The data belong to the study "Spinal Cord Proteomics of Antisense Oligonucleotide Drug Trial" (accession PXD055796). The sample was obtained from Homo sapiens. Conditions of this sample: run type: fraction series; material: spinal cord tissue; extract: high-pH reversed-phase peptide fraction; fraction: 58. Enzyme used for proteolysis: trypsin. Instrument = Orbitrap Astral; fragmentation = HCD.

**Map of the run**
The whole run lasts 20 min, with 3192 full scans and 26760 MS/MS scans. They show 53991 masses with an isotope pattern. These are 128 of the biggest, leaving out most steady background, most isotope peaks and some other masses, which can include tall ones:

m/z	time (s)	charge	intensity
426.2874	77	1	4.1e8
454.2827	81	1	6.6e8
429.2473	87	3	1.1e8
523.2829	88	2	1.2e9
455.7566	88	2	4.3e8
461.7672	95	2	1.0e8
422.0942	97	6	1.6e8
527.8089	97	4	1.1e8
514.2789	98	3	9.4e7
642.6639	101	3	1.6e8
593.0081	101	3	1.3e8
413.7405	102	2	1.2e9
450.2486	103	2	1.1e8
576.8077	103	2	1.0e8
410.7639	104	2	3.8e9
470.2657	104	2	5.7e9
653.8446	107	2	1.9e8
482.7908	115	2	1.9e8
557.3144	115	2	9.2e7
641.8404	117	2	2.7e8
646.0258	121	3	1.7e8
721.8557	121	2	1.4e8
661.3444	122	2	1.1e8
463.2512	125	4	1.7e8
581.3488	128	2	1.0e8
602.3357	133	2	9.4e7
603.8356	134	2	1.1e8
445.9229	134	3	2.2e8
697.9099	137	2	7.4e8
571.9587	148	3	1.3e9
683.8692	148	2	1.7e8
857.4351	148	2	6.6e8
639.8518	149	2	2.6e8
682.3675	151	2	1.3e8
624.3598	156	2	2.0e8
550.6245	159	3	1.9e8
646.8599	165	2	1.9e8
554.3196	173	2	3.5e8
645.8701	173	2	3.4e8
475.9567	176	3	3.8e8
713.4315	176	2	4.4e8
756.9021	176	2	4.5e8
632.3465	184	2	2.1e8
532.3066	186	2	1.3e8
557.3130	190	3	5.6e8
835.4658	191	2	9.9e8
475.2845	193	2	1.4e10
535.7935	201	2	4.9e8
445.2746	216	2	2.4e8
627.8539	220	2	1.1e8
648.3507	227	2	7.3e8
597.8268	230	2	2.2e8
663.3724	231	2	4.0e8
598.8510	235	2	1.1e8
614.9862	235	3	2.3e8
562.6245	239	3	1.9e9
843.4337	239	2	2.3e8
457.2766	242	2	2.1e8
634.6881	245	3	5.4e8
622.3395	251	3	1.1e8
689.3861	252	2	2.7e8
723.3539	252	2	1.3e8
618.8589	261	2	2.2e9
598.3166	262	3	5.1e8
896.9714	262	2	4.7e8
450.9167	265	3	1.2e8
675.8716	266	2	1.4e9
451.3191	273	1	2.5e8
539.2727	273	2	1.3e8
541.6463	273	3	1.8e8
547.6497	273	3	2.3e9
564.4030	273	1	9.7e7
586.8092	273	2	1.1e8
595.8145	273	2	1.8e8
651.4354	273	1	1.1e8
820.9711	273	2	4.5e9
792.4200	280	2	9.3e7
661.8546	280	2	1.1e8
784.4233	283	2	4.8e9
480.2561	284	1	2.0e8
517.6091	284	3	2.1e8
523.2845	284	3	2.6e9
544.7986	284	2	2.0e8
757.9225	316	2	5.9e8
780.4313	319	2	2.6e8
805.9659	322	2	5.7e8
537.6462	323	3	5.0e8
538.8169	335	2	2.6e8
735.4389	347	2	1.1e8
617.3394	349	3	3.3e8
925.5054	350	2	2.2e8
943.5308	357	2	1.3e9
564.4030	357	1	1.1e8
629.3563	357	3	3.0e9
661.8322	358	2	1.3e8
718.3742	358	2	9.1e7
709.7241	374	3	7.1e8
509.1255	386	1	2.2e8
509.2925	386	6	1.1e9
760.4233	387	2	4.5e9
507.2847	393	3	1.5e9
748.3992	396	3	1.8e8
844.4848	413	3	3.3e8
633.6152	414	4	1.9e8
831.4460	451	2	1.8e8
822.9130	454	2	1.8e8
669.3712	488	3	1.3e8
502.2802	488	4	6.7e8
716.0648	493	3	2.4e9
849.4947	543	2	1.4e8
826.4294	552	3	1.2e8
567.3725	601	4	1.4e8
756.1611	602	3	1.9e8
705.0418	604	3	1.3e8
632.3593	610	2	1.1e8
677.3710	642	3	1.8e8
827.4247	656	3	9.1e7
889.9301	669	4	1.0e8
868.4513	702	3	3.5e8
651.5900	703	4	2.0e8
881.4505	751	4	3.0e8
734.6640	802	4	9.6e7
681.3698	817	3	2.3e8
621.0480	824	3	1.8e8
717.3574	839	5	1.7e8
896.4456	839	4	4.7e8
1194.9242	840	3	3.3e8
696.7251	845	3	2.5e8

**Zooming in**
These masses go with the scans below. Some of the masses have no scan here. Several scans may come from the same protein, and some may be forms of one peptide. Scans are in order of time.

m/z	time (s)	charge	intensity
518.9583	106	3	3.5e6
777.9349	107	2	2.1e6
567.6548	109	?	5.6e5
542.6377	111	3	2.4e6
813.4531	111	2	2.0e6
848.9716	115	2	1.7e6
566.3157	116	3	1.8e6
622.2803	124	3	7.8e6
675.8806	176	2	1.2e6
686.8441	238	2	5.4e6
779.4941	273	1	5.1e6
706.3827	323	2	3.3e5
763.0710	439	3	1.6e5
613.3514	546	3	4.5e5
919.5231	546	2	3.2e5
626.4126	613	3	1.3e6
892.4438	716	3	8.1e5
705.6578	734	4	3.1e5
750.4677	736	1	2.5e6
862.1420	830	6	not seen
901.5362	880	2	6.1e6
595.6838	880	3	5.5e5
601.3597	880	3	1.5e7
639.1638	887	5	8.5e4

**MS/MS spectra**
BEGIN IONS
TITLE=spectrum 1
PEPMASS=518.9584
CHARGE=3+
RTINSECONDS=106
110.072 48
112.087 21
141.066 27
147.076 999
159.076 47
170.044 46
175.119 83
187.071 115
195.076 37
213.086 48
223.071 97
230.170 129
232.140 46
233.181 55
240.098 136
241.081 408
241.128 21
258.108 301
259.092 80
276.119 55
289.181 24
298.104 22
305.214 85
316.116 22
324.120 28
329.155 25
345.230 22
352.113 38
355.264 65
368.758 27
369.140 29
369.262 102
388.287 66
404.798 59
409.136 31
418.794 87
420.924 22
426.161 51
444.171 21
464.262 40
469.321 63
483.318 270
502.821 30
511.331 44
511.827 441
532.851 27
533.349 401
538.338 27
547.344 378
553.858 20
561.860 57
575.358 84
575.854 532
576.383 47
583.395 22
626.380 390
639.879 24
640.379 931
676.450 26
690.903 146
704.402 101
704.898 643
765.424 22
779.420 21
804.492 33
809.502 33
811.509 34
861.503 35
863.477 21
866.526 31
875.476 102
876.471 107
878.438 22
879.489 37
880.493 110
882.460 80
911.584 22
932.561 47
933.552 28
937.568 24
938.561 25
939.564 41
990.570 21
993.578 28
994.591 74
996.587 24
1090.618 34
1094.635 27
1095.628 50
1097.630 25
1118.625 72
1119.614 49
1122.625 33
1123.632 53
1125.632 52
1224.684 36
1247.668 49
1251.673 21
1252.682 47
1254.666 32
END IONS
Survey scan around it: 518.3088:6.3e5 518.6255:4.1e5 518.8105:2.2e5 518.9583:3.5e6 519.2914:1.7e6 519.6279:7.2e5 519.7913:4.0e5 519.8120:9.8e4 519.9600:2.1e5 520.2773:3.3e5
Annotated peaks: y1 = 147.076, b7++ = 640.379, b8++ = 704.898, b6++ = 575.854, b4++ = 511.827, b5++ = 547.344, y2-H2O = 258.108, b3++ = 483.318, EG internal = 187.071, b1++ = 369.262, b2++ = 418.794, cleaved tag = 305.214, y2-NH3 = 259.092, y2 = 276.119, EG-CO internal = 159.076, b4-H2O++ = 502.821, b5-H2O++ = 538.338, GEE internal = 316.116, GEE-H2O internal = 298.104, y4-H2O = 444.171
Best match: [TMTpro]-K[TMTpro]VEGAGEEQ
Confidence: 99%

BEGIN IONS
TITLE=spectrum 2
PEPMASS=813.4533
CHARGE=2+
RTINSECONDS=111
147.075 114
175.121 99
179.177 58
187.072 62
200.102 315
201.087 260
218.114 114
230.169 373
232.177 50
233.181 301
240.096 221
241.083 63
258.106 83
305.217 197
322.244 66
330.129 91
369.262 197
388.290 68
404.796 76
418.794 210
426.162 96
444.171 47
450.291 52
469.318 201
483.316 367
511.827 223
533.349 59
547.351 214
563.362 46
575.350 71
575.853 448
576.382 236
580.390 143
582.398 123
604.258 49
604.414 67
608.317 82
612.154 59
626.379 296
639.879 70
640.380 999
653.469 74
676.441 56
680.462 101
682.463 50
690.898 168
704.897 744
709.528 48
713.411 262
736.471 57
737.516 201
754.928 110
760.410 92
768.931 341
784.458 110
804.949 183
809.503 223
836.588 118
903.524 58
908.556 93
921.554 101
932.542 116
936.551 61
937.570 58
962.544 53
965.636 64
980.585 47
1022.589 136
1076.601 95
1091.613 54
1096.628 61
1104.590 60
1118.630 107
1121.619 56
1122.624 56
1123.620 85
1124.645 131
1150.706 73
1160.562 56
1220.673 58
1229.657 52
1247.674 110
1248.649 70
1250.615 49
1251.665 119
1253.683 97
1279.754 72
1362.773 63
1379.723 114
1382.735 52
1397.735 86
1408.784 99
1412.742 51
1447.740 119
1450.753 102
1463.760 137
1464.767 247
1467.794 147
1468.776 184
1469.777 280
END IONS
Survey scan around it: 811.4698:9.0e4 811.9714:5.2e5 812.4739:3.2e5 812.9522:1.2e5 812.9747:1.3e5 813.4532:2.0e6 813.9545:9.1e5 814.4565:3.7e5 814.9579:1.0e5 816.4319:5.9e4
Relative to scan 1, the neutral mass is about 71.04 Da heavier. Recurring here: that scan's b5++, b6++, b7++ and b8++. Shifted by that mass: scan 1's y1 to 218.114 (y2 here).
Annotated peaks: b7++ = 640.380, b8++ = 704.897, b6++ = 575.853, b9++ = 768.931, y2-H2O = 200.102, y2-NH3 = 201.087, EGA-H2O internal = 240.096, b5++ = 547.351, b1 = 737.516, cleaved tag = 305.217, p-NH3++ = 804.949, b2 = 836.588, y2 = 218.114, b8 = 1408.784, b9-NH3++ = 760.410, y3-NH3 = 330.129, EGA internal = 258.106, b6 = 1150.706, b7 = 1279.754, b3 = 965.636, y6 = 604.258, a1 = 709.528, GEEQ internal = 444.171
Best match: [TMTpro]-K[TMTpro]VEGAGEEQA
Confidence: 99%

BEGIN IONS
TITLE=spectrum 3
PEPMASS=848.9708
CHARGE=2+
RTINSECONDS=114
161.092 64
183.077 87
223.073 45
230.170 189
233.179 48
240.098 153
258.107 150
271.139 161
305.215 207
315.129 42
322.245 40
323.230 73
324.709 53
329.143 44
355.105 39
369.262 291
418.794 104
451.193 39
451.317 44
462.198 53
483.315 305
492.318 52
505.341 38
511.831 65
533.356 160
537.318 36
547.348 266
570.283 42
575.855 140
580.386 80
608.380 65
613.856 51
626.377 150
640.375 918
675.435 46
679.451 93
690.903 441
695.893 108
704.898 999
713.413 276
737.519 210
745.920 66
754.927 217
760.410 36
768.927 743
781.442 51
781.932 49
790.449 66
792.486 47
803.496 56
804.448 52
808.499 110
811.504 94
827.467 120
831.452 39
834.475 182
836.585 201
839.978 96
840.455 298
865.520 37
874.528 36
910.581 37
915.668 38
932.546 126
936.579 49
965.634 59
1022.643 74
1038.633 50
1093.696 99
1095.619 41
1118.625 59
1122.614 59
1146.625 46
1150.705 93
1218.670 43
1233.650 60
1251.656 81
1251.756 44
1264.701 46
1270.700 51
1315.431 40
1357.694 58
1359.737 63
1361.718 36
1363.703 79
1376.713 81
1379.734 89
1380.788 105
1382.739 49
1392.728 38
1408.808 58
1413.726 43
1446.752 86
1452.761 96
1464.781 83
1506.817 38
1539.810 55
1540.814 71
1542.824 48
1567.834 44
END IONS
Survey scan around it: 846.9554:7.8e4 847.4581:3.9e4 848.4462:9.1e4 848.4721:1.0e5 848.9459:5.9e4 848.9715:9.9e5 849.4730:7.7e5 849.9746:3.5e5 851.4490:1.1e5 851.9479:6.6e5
Compared with scan 2, this peptide measures about 71.04 Da heavier. Shared peaks include that scan's b3, b5++, b6, b6++, b7++, b8, b8++ and b9++.
Annotated peaks: b8++ = 704.898, b7++ = 640.375, b9++ = 768.927, p-NH3++ = 840.455, b5++ = 547.348, b1 = 737.519, cleaved tag = 305.215, b2 = 836.585, y3-H2O = 271.139, EGA-H2O internal = 240.098, EGA internal = 258.107, b6++ = 575.855, b8-H2O++ = 695.893, b5 = 1093.696, p-H2O++ = 839.978, b6 = 1150.705, b4 = 1022.643, y2 = 161.092, b3 = 965.634, b8 = 1408.808, b10++ = 804.448, EQA internal = 329.143, EGAG internal = 315.129, b9-NH3++ = 760.410
Best match: [TMTpro]-K[TMTpro]VEGAGEEQAA
Confidence: 99%

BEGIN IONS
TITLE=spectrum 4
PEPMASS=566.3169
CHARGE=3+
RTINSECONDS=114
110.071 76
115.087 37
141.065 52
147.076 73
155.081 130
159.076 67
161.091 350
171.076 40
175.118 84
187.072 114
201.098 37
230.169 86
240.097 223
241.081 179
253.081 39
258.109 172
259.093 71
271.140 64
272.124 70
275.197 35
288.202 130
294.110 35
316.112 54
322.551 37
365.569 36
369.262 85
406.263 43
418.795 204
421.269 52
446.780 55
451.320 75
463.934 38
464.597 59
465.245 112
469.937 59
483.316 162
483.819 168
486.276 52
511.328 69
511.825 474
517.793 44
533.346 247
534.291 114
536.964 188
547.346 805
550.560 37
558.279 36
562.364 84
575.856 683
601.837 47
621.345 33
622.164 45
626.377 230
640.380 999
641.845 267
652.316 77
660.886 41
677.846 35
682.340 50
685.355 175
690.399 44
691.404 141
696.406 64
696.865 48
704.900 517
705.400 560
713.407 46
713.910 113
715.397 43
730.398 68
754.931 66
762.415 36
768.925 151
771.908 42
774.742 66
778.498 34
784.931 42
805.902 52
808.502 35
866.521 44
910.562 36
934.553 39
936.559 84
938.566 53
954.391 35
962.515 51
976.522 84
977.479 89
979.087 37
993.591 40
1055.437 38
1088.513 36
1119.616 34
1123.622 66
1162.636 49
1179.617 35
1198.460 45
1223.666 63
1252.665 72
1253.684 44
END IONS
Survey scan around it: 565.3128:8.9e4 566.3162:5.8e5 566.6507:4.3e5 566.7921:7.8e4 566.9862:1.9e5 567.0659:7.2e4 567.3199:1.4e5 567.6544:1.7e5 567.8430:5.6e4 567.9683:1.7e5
Same neutral mass as scan 3, at another charge and at about the same time. Shared peaks include that scan's b5++, b6++, b7++, b8++, b9++ and y2.
Annotated peaks: b7++ = 640.380, b5++ = 547.346, b6++ = 575.856, b8++ isotope = 705.400, b8++ = 704.900, b4++ = 511.825, y2 = 161.091, EGA-H2O internal = 240.097, b2++ = 418.795, EGA internal = 258.109, b3++ isotope = 483.819, b3++ = 483.316, b9++ = 768.925, b1++ = 369.262, y3-NH3 = 272.124, y3-H2O = 271.140, GEE internal = 316.112
Best match: [TMTpro]-K[TMTpro]VEGAGEEQAA
Confidence: 99%

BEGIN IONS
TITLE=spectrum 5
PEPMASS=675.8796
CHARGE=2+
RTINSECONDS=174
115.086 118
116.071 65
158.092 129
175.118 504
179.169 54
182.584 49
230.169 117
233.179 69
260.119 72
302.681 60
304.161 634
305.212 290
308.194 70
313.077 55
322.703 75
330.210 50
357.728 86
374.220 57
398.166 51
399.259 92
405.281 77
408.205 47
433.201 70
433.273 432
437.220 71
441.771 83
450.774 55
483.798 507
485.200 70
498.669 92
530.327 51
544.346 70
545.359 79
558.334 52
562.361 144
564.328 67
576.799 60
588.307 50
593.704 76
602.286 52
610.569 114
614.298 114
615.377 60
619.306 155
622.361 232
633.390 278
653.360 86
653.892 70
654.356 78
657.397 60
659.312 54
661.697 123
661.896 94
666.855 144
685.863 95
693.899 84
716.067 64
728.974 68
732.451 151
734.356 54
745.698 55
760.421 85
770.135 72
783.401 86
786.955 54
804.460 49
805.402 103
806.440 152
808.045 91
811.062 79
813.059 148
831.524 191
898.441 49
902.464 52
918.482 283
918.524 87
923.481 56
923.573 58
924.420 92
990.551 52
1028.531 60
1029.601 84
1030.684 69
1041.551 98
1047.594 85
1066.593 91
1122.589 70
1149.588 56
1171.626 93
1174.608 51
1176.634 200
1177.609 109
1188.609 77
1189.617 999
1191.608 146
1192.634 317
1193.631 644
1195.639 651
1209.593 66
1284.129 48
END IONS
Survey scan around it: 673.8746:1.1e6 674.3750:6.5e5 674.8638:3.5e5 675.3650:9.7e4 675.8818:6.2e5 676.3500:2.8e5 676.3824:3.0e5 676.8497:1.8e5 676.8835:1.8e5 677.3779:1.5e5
Annotated peaks: y2 = 304.161, y1 = 175.118, b1 = 433.273, cleaved tag = 305.212, y8 = 918.482, b3 = 633.390, b8 = 1176.634, b5 = 831.524, y5 = 619.306, b4 = 732.451, y1-NH3 = 158.092, y7 = 805.402, ISVV internal = 399.259, b7 = 1047.594, b7-H2O = 1029.601, a1 = 405.281, y3 = 433.201, b3-H2O = 615.377, y5-NH3 = 602.286
Best match: [TMTpro]-QISVVSEER
Confidence: 99%

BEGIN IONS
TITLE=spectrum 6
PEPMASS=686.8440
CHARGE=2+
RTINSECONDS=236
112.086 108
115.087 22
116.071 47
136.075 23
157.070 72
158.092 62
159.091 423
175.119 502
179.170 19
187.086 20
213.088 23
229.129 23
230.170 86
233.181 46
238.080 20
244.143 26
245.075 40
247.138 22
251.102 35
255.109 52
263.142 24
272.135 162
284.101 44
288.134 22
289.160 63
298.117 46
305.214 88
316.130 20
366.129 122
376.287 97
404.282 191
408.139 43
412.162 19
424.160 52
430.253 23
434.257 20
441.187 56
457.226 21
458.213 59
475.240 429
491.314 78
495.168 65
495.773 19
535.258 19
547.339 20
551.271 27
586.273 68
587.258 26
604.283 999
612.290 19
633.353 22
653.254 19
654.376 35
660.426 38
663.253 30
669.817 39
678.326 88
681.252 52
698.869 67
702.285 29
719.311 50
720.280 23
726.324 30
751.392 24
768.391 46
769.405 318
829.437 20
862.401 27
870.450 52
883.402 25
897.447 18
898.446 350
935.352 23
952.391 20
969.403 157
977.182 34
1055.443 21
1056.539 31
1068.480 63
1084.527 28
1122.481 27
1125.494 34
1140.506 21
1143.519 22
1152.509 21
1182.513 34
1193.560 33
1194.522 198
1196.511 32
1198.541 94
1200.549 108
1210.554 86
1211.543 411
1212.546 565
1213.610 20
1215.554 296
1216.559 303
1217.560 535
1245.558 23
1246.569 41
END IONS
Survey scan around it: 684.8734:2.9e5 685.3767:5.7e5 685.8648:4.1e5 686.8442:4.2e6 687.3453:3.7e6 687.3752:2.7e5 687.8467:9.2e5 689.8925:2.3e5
Annotated peaks: y4 = 604.283, y1 = 175.119, y3 = 475.240, immonium W = 159.091, b5 = 898.446, b4 = 769.405, b1 = 404.282, y2-NH3 = 272.135, y7 = 969.403, SYD internal = 366.129, immonium R-NH3 = 112.086, a1 = 376.287, p-NH3++ = 678.326, cleaved tag = 305.214, b2 = 491.314, y4-H2O = 586.273, SYDE internal = 495.168, y2 = 289.160, y1-NH3 = 158.092, y3-NH3 = 458.213, a5 = 870.450, y5 = 719.311, EW-H2O internal = 298.117, YDE internal = 408.139, DE internal = 245.075, b3 = 654.376, SY internal = 251.102, y5-NH3 = 702.285, b6 = 1084.527, y4-NH3 = 587.258, b4-H2O = 751.392, immonium Y = 136.075, EW-CO internal = 288.134, EW internal = 316.130
Best match: [TMTpro]-VSYDEWNR
Confidence: 99%

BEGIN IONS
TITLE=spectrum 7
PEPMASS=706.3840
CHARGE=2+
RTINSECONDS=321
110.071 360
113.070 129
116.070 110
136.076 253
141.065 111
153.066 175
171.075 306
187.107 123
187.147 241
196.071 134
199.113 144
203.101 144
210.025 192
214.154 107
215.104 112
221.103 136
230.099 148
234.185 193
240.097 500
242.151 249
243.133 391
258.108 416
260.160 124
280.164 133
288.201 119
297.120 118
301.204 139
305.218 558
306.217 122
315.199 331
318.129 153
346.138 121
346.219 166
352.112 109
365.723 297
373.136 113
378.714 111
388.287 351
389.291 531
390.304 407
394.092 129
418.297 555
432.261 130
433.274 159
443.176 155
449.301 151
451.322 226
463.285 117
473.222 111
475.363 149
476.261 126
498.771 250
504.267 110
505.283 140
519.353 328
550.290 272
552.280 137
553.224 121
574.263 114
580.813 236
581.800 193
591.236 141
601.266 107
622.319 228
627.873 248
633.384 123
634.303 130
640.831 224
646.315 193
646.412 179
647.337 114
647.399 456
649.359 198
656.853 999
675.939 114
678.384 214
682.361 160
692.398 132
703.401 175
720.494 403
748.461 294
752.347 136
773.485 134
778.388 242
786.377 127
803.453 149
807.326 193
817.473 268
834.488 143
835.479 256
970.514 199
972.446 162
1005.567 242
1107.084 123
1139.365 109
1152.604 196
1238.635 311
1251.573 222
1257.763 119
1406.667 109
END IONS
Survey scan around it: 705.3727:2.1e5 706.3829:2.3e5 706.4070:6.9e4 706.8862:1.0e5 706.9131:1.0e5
Annotated peaks: b1 = 418.297, b3 = 647.399, a1 = 390.304, y2-NH3 = 243.133, b2 = 519.353, b4 = 748.461, b5-H2O = 817.473, b5 = 835.479, y2-H2O = 242.151, b7-H2O = 1005.567, b8 = 1152.604, y6-H2O = 646.315, y2 = 260.160, y4-NH3 = 473.222
Best match: [TMTpro]-LTQTSSTEQL
Confidence: 99%

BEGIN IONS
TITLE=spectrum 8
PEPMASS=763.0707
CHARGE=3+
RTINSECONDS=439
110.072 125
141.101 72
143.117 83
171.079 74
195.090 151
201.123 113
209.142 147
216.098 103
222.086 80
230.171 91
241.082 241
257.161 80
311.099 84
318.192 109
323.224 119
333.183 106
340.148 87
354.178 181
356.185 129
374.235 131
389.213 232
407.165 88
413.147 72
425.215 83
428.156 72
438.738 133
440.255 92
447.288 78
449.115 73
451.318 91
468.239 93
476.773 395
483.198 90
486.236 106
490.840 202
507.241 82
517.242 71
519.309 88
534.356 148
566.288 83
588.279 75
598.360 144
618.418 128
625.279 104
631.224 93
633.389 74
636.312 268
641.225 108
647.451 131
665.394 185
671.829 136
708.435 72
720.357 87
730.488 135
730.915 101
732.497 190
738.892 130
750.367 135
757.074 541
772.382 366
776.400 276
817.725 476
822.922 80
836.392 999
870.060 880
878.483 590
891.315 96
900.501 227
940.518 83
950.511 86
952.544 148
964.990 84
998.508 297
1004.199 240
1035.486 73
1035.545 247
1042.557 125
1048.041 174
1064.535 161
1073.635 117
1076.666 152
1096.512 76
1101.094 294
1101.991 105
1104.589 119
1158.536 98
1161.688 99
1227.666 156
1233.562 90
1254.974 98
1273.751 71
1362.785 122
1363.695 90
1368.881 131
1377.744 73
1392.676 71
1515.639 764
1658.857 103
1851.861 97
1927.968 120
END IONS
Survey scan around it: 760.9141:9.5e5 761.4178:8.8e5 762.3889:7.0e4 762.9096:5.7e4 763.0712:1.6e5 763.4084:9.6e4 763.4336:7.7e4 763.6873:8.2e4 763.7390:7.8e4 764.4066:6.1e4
Annotated peaks: b5 = 836.392, y6++ = 476.773, b3 = 636.312, y6 = 952.544, y2-CH4SO = 534.356, y2 = 598.360, y1 = 451.318
Best match: [TMTpro]-SEDAEVLDATPSGIM[Oxidation]K[TMTpro]
Confidence: 90%

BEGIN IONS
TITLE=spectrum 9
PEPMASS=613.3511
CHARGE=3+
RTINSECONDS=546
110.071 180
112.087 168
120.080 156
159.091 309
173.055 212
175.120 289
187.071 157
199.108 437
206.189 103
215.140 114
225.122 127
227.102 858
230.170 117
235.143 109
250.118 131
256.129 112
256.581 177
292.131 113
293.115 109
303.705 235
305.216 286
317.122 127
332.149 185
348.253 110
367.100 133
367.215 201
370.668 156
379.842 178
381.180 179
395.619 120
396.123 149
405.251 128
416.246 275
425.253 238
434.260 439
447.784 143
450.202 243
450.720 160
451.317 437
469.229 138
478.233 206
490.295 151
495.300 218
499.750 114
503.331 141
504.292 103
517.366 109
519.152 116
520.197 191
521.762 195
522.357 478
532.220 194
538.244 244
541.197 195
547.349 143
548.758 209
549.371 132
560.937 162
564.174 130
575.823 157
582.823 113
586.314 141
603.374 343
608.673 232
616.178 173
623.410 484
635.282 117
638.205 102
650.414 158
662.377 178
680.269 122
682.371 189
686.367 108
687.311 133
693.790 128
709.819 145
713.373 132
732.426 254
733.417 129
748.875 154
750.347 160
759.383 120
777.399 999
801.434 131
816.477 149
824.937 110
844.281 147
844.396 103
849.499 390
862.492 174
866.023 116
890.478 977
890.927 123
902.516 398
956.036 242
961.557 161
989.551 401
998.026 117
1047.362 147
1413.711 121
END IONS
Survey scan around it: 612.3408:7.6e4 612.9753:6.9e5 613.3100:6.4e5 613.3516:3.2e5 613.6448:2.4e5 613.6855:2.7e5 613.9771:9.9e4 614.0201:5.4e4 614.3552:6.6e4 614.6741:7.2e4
Annotated peaks: b4 = 777.399, b5 = 890.478, y3 = 623.410, y2 = 522.357, b1 = 434.260, y1 = 451.317, b6 = 989.551, y5 = 849.499, cleaved tag = 305.216, y5-H2O++ = 416.246, y5++ = 425.253, b3 = 662.377, a5 = 862.492, a6 = 961.557, b2 = 547.349, b4-H2O = 759.383
Best match: [TMTpro]-ELDDLVPETAK[TMTpro]
Confidence: 99%

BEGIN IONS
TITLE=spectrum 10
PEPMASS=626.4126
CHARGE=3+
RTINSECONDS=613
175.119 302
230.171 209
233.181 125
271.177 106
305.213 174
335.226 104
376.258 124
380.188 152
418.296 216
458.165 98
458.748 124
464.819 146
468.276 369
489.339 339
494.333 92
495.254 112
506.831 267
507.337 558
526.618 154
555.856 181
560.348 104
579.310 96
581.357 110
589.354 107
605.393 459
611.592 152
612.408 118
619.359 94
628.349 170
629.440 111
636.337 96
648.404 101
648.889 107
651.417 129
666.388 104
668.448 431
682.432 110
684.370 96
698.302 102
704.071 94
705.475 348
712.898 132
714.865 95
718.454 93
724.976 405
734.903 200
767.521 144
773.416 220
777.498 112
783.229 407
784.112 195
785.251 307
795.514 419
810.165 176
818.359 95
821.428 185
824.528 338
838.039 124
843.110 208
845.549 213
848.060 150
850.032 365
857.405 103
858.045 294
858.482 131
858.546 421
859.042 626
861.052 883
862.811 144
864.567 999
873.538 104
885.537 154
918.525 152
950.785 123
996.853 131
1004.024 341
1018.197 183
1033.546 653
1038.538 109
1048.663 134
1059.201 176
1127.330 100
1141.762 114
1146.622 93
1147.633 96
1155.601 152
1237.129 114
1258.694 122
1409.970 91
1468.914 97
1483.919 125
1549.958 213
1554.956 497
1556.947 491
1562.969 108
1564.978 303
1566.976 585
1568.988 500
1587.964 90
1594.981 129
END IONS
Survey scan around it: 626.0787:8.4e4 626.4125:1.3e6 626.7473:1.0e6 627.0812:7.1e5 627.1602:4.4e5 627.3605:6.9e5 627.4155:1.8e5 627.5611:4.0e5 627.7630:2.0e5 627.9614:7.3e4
Annotated peaks: y8 = 864.567, b3++ = 507.337, b5++ = 605.393, y6 = 668.448, b9++ = 795.514, b1 = 468.276, y10++ = 705.475, y1 = 175.119, b4++ = 555.856, cleaved tag = 305.213, y7 = 767.521, y6-NH3 = 651.417, b7++ = 682.432, b2 = 581.357, y2-NH3 = 271.177, PGLLL internal = 494.333, y10 = 1409.970
Best match: [TMTpro]-YIK[TMTpro]PVPGLLLR
Confidence: 99%

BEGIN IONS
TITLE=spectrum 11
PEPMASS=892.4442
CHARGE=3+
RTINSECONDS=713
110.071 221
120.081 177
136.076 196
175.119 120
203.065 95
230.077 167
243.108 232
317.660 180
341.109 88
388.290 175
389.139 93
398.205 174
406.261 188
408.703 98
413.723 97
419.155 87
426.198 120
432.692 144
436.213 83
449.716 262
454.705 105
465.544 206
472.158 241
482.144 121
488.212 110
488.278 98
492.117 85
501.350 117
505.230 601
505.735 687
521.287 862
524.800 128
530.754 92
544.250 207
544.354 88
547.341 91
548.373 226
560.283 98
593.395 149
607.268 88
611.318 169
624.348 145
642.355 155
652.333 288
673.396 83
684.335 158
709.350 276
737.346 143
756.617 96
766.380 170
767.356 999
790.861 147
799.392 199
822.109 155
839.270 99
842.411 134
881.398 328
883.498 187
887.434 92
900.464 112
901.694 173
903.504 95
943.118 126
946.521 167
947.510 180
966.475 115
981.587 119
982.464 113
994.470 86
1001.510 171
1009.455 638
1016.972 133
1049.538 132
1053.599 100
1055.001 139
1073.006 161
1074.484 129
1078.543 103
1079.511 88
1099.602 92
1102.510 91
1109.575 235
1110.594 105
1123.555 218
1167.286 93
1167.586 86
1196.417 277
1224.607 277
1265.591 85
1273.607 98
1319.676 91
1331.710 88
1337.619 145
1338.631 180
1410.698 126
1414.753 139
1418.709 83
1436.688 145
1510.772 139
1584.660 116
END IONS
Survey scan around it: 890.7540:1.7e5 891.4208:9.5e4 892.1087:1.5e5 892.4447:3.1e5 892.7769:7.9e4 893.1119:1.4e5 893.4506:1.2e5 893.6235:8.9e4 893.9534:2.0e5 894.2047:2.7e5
Annotated peaks: b4 = 767.356, b2 = 521.287, b6 = 1009.455, b5 = 881.398, b3 = 652.333, immonium Y = 136.076, b1 = 406.261, y11-NH3 isotope = 1338.631, y12-NH3 = 1436.688, y11-NH3 = 1337.619, y1 = 175.119, y7-H2O = 900.464
Best match: [TMTpro]-TDMDNQIVVSDYAQ[Deamidated]MDRVLR via the M+1 peak
Confidence: 70%
Other possibilities: anything else (30%)

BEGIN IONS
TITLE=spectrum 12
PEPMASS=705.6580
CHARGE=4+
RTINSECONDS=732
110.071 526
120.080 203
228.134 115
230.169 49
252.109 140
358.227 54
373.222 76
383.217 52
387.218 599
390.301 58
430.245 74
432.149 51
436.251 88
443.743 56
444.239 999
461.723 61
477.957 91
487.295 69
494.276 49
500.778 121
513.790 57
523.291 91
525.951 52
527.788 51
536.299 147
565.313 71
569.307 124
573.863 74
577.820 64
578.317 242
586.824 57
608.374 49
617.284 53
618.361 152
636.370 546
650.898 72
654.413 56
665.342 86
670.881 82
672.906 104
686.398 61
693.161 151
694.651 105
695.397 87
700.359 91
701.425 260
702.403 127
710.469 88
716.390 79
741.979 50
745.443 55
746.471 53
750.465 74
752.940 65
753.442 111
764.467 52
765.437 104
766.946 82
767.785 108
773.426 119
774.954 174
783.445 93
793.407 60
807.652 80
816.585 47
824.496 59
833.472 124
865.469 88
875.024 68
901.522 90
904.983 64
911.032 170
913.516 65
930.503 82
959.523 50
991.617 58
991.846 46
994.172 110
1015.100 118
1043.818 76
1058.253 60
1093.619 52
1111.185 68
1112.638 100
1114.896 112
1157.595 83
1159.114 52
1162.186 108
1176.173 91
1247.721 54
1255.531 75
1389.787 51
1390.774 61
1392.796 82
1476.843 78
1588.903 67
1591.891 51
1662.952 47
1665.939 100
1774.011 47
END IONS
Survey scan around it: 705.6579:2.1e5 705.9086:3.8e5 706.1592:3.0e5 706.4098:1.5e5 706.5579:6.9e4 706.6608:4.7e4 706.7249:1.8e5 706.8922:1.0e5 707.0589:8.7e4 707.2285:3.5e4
Annotated peaks: b5++ = 444.239, b4++ = 387.218, b3 = 636.370, immonium H = 110.071, y10++ = 701.425, b8-NH3++ = 578.317, immonium F = 120.080, y11++ = 774.954, b3-H2O = 618.361, b7++ = 536.299, HN internal = 252.109, b6++ = 500.778, b4 = 773.426, y16-H2O++ = 1015.100, NL internal = 228.134, y9++ = 672.906, b2 = 523.291, y14-H2O++ = 901.522, b1 = 436.251, y7++ = 573.863, y13++ = 875.024, b8-H2O++ = 577.820, y12++ = 824.496, b8++ = 586.824, b7-NH3++ = 527.788, a3 = 608.374
Best match: [TMTpro]-MSLHNLATVFGPTLLRPSEK[TMTpro]
Confidence: 99%

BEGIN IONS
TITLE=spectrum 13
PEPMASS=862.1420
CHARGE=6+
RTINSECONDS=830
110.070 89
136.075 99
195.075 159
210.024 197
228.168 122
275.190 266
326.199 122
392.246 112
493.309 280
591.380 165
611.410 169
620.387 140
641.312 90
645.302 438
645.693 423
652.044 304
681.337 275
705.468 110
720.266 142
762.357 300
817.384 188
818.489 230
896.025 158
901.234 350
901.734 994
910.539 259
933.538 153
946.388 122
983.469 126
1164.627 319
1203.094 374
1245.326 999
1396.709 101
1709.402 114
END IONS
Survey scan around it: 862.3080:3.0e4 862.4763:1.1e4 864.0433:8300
Annotated peaks: no ion series assigned
Best match: no reliable match

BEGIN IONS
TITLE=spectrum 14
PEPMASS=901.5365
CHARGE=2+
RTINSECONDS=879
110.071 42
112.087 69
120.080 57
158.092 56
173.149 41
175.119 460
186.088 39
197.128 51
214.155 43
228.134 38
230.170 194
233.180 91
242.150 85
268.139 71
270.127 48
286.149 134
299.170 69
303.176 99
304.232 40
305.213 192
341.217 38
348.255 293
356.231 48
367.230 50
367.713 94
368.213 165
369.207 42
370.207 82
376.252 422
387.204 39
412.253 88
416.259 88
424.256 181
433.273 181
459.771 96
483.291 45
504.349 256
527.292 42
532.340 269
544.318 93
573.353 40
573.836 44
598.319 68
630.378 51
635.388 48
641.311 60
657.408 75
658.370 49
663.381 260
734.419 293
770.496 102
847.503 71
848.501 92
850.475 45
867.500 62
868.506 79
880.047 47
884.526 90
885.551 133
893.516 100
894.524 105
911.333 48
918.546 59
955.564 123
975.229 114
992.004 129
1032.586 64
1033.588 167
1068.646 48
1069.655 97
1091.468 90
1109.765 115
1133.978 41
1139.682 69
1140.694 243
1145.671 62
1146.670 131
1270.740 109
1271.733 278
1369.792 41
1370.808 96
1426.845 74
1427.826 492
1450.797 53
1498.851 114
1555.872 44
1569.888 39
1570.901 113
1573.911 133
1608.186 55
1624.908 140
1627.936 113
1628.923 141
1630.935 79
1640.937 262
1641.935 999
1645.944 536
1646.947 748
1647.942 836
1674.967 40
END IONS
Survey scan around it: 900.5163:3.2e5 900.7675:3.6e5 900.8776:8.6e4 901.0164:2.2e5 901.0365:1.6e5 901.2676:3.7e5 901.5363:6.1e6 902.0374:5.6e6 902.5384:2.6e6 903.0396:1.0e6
Annotated peaks: y1 = 175.119, b1 = 376.252, b5 = 734.419, a1 = 348.255, b3 = 532.340, b4 = 663.381, a3 = 504.349, cleaved tag = 305.213, b2 = 433.273, y2-NH3 = 286.149, y8 = 955.564, b13 = 1627.936, y11 = 1270.740, y6 = 770.496, y2 = 303.176, y4 = 544.318, y7 = 884.526, LANL internal = 412.253, y3 = 416.259, QIQ internal = 370.207, y5 = 657.408, y13 = 1426.845, b6 = 847.503, LAN internal = 299.170, y10 = 1139.682, immonium R-NH3 = 112.087, b8 = 1032.586, y7-NH3 = 867.500, b9 = 1145.671, b7 = 918.546, y1-NH3 = 158.092, a4 = 635.388, y9 = 1068.646, LQIQ internal = 483.291, y4-NH3 = 527.292, y12 = 1369.792, MALA internal = 387.204, NLL internal = 341.217
Best match: [TMTpro]-AGVMALANLLQIQR
Confidence: 99%

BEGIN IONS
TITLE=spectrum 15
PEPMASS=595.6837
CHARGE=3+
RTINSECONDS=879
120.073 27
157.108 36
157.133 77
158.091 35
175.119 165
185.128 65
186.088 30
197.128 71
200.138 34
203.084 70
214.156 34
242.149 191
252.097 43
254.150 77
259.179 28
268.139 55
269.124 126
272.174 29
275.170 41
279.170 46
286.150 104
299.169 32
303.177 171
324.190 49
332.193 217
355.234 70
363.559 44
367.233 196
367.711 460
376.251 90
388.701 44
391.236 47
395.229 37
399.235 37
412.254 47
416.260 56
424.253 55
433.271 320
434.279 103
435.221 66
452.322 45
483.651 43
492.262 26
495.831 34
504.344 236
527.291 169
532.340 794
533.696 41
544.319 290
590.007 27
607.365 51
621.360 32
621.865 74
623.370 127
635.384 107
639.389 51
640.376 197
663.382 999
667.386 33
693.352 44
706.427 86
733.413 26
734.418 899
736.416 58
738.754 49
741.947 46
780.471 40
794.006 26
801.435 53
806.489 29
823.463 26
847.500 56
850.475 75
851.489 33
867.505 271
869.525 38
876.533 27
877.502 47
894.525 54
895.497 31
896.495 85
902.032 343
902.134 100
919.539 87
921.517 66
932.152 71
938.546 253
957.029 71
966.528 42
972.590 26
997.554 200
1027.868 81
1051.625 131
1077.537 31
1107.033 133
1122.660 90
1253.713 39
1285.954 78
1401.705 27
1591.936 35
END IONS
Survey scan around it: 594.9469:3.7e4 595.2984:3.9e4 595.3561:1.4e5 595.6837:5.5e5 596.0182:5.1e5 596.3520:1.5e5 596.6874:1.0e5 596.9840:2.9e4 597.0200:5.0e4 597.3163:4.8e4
Compared with scan 14, the neutral mass is about 17.03 Da lighter. The peaks in common include scan 14's b3, b4, b5, b6, y1, y2, y3 and y4. Moved by the same mass: that scan's y7 to 867.505, y8 to 938.546, y9 to 1051.625, y10 to 1122.660, y11 to 1253.713.
Annotated peaks: b4 = 663.382, b5 = 734.418, b3 = 532.340, b2 = 433.271, y4 = 544.319, y7 = 867.505, y8 = 938.546, a3 = 504.344, b8-H2O = 997.554, y5-NH3 = 640.376, LQ internal = 242.149, y2 = 303.177, y4-NH3 = 527.291, y1 = 175.119, y9 = 1051.625, a4 = 635.384, y2-NH3 = 286.150, b1 = 376.251, y10 = 1122.660, a5 = 706.427, AL-CO internal = 157.133, y7-NH3 = 850.475, MA internal = 203.084, LLQ internal = 355.234, y8-NH3 = 921.517, AL internal = 185.128, y3 = 416.260, b6 = 847.500, N[Ammonia-loss]LL internal = 324.190, y11 = 1253.713, LAN[Ammonia-loss]L internal = 395.229, y3-NH3 = 399.235, y1-H2O = 157.108, y1-NH3 = 158.091, LQ-CO internal = 214.156, p-NH3+++ = 590.007
Best match: [TMTpro]-AGVMALAN[Ammonia-loss]LLQIQR
Confidence: 70%
Other possibilities: anything else (30%)

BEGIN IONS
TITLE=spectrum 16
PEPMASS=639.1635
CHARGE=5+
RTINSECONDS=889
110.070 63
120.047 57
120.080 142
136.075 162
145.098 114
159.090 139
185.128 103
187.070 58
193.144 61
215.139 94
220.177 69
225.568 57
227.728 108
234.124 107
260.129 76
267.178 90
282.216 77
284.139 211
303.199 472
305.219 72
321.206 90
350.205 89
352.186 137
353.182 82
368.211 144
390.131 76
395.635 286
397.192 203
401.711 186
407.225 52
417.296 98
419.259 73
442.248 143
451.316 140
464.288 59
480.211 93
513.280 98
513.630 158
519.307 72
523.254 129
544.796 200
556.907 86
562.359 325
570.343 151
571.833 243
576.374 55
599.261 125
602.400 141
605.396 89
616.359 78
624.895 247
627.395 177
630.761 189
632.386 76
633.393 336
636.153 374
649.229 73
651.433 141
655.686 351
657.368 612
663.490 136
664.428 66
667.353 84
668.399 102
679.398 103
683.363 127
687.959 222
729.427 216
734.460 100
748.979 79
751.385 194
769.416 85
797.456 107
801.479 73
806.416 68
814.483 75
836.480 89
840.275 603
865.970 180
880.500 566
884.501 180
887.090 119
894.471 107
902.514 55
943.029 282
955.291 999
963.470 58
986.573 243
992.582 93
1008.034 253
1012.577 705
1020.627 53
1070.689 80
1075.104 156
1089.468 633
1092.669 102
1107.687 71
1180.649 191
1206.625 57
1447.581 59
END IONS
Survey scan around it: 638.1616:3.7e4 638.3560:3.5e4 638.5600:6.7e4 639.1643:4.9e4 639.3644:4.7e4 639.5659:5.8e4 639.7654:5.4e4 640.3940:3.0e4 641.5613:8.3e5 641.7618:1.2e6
Annotated peaks: no ion series assigned
Best match: unidentified

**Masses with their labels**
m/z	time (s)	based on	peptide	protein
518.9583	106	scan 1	[TMTpro]-K[TMTpro]VEGAGEEQ	NEFL
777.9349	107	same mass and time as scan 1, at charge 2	[TMTpro]-K[TMTpro]VEGAGEEQ	NEFL
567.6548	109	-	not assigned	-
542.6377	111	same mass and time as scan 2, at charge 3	[TMTpro]-K[TMTpro]VEGAGEEQA	NEFL
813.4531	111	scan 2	[TMTpro]-K[TMTpro]VEGAGEEQA	NEFL
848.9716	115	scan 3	[TMTpro]-K[TMTpro]VEGAGEEQAA	NEFL
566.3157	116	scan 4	[TMTpro]-K[TMTpro]VEGAGEEQAA	NEFL
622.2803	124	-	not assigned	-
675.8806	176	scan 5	[TMTpro]-QISVVSEER	AGL
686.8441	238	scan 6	[TMTpro]-VSYDEWNR	AGL
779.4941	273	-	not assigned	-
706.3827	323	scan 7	[TMTpro]-LTQTSSTEQL	WDR44
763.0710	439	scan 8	[TMTpro]-SEDAEVLDATPSGIM[Oxidation]K[TMTpro]	WDR44
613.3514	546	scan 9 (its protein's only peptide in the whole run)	[TMTpro]-ELDDLVPETAK[TMTpro]	SMARCC2 (rests on one peptide)
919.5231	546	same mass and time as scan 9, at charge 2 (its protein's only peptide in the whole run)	[TMTpro]-ELDDLVPETAK[TMTpro]	SMARCC2 (rests on one peptide)
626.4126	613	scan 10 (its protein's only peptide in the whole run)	[TMTpro]-YIK[TMTpro]PVPGLLLR	PDZD8 (rests on one peptide)
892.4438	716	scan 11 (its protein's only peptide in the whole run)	[TMTpro]-TDMDNQIVVSDYAQ[Deamidated]MDRVLR via the M+1 peak (uncertain)	CCT4, if the peptide is right (rests on one peptide)
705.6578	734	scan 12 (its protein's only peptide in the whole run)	[TMTpro]-MSLHNLATVFGPTLLRPSEK[TMTpro]	BCR (rests on one peptide)
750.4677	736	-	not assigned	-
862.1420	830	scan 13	not assigned	-
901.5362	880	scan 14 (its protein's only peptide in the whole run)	[TMTpro]-AGVMALANLLQIQR	RTRAF (rests on one peptide)
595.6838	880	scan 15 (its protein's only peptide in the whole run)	[TMTpro]-AGVMALAN[Ammonia-loss]LLQIQR (uncertain)	RTRAF, if the peptide is right (rests on one peptide)
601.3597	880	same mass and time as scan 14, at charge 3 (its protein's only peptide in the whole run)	[TMTpro]-AGVMALANLLQIQR	RTRAF (rests on one peptide)
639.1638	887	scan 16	not assigned	-

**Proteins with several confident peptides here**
- Scans 1, 2, 3 and 4: 3 peptides of Neurofilament light polypeptide (NEFL, P07196). These scans cover residues 529-539 of its 543 residues.
- Scans 5 and 6: 2 peptides of Glycogen debranching enzyme (AGL, P35573). These scans cover residues 667-675 and 1322-1329 of its 1532 residues.
- Scans 7 and 8: 2 peptides of WD repeat-containing protein 44 (WDR44, Q5JSH3). These scans cover residues 157-166 and 871-886 of its 913 residues.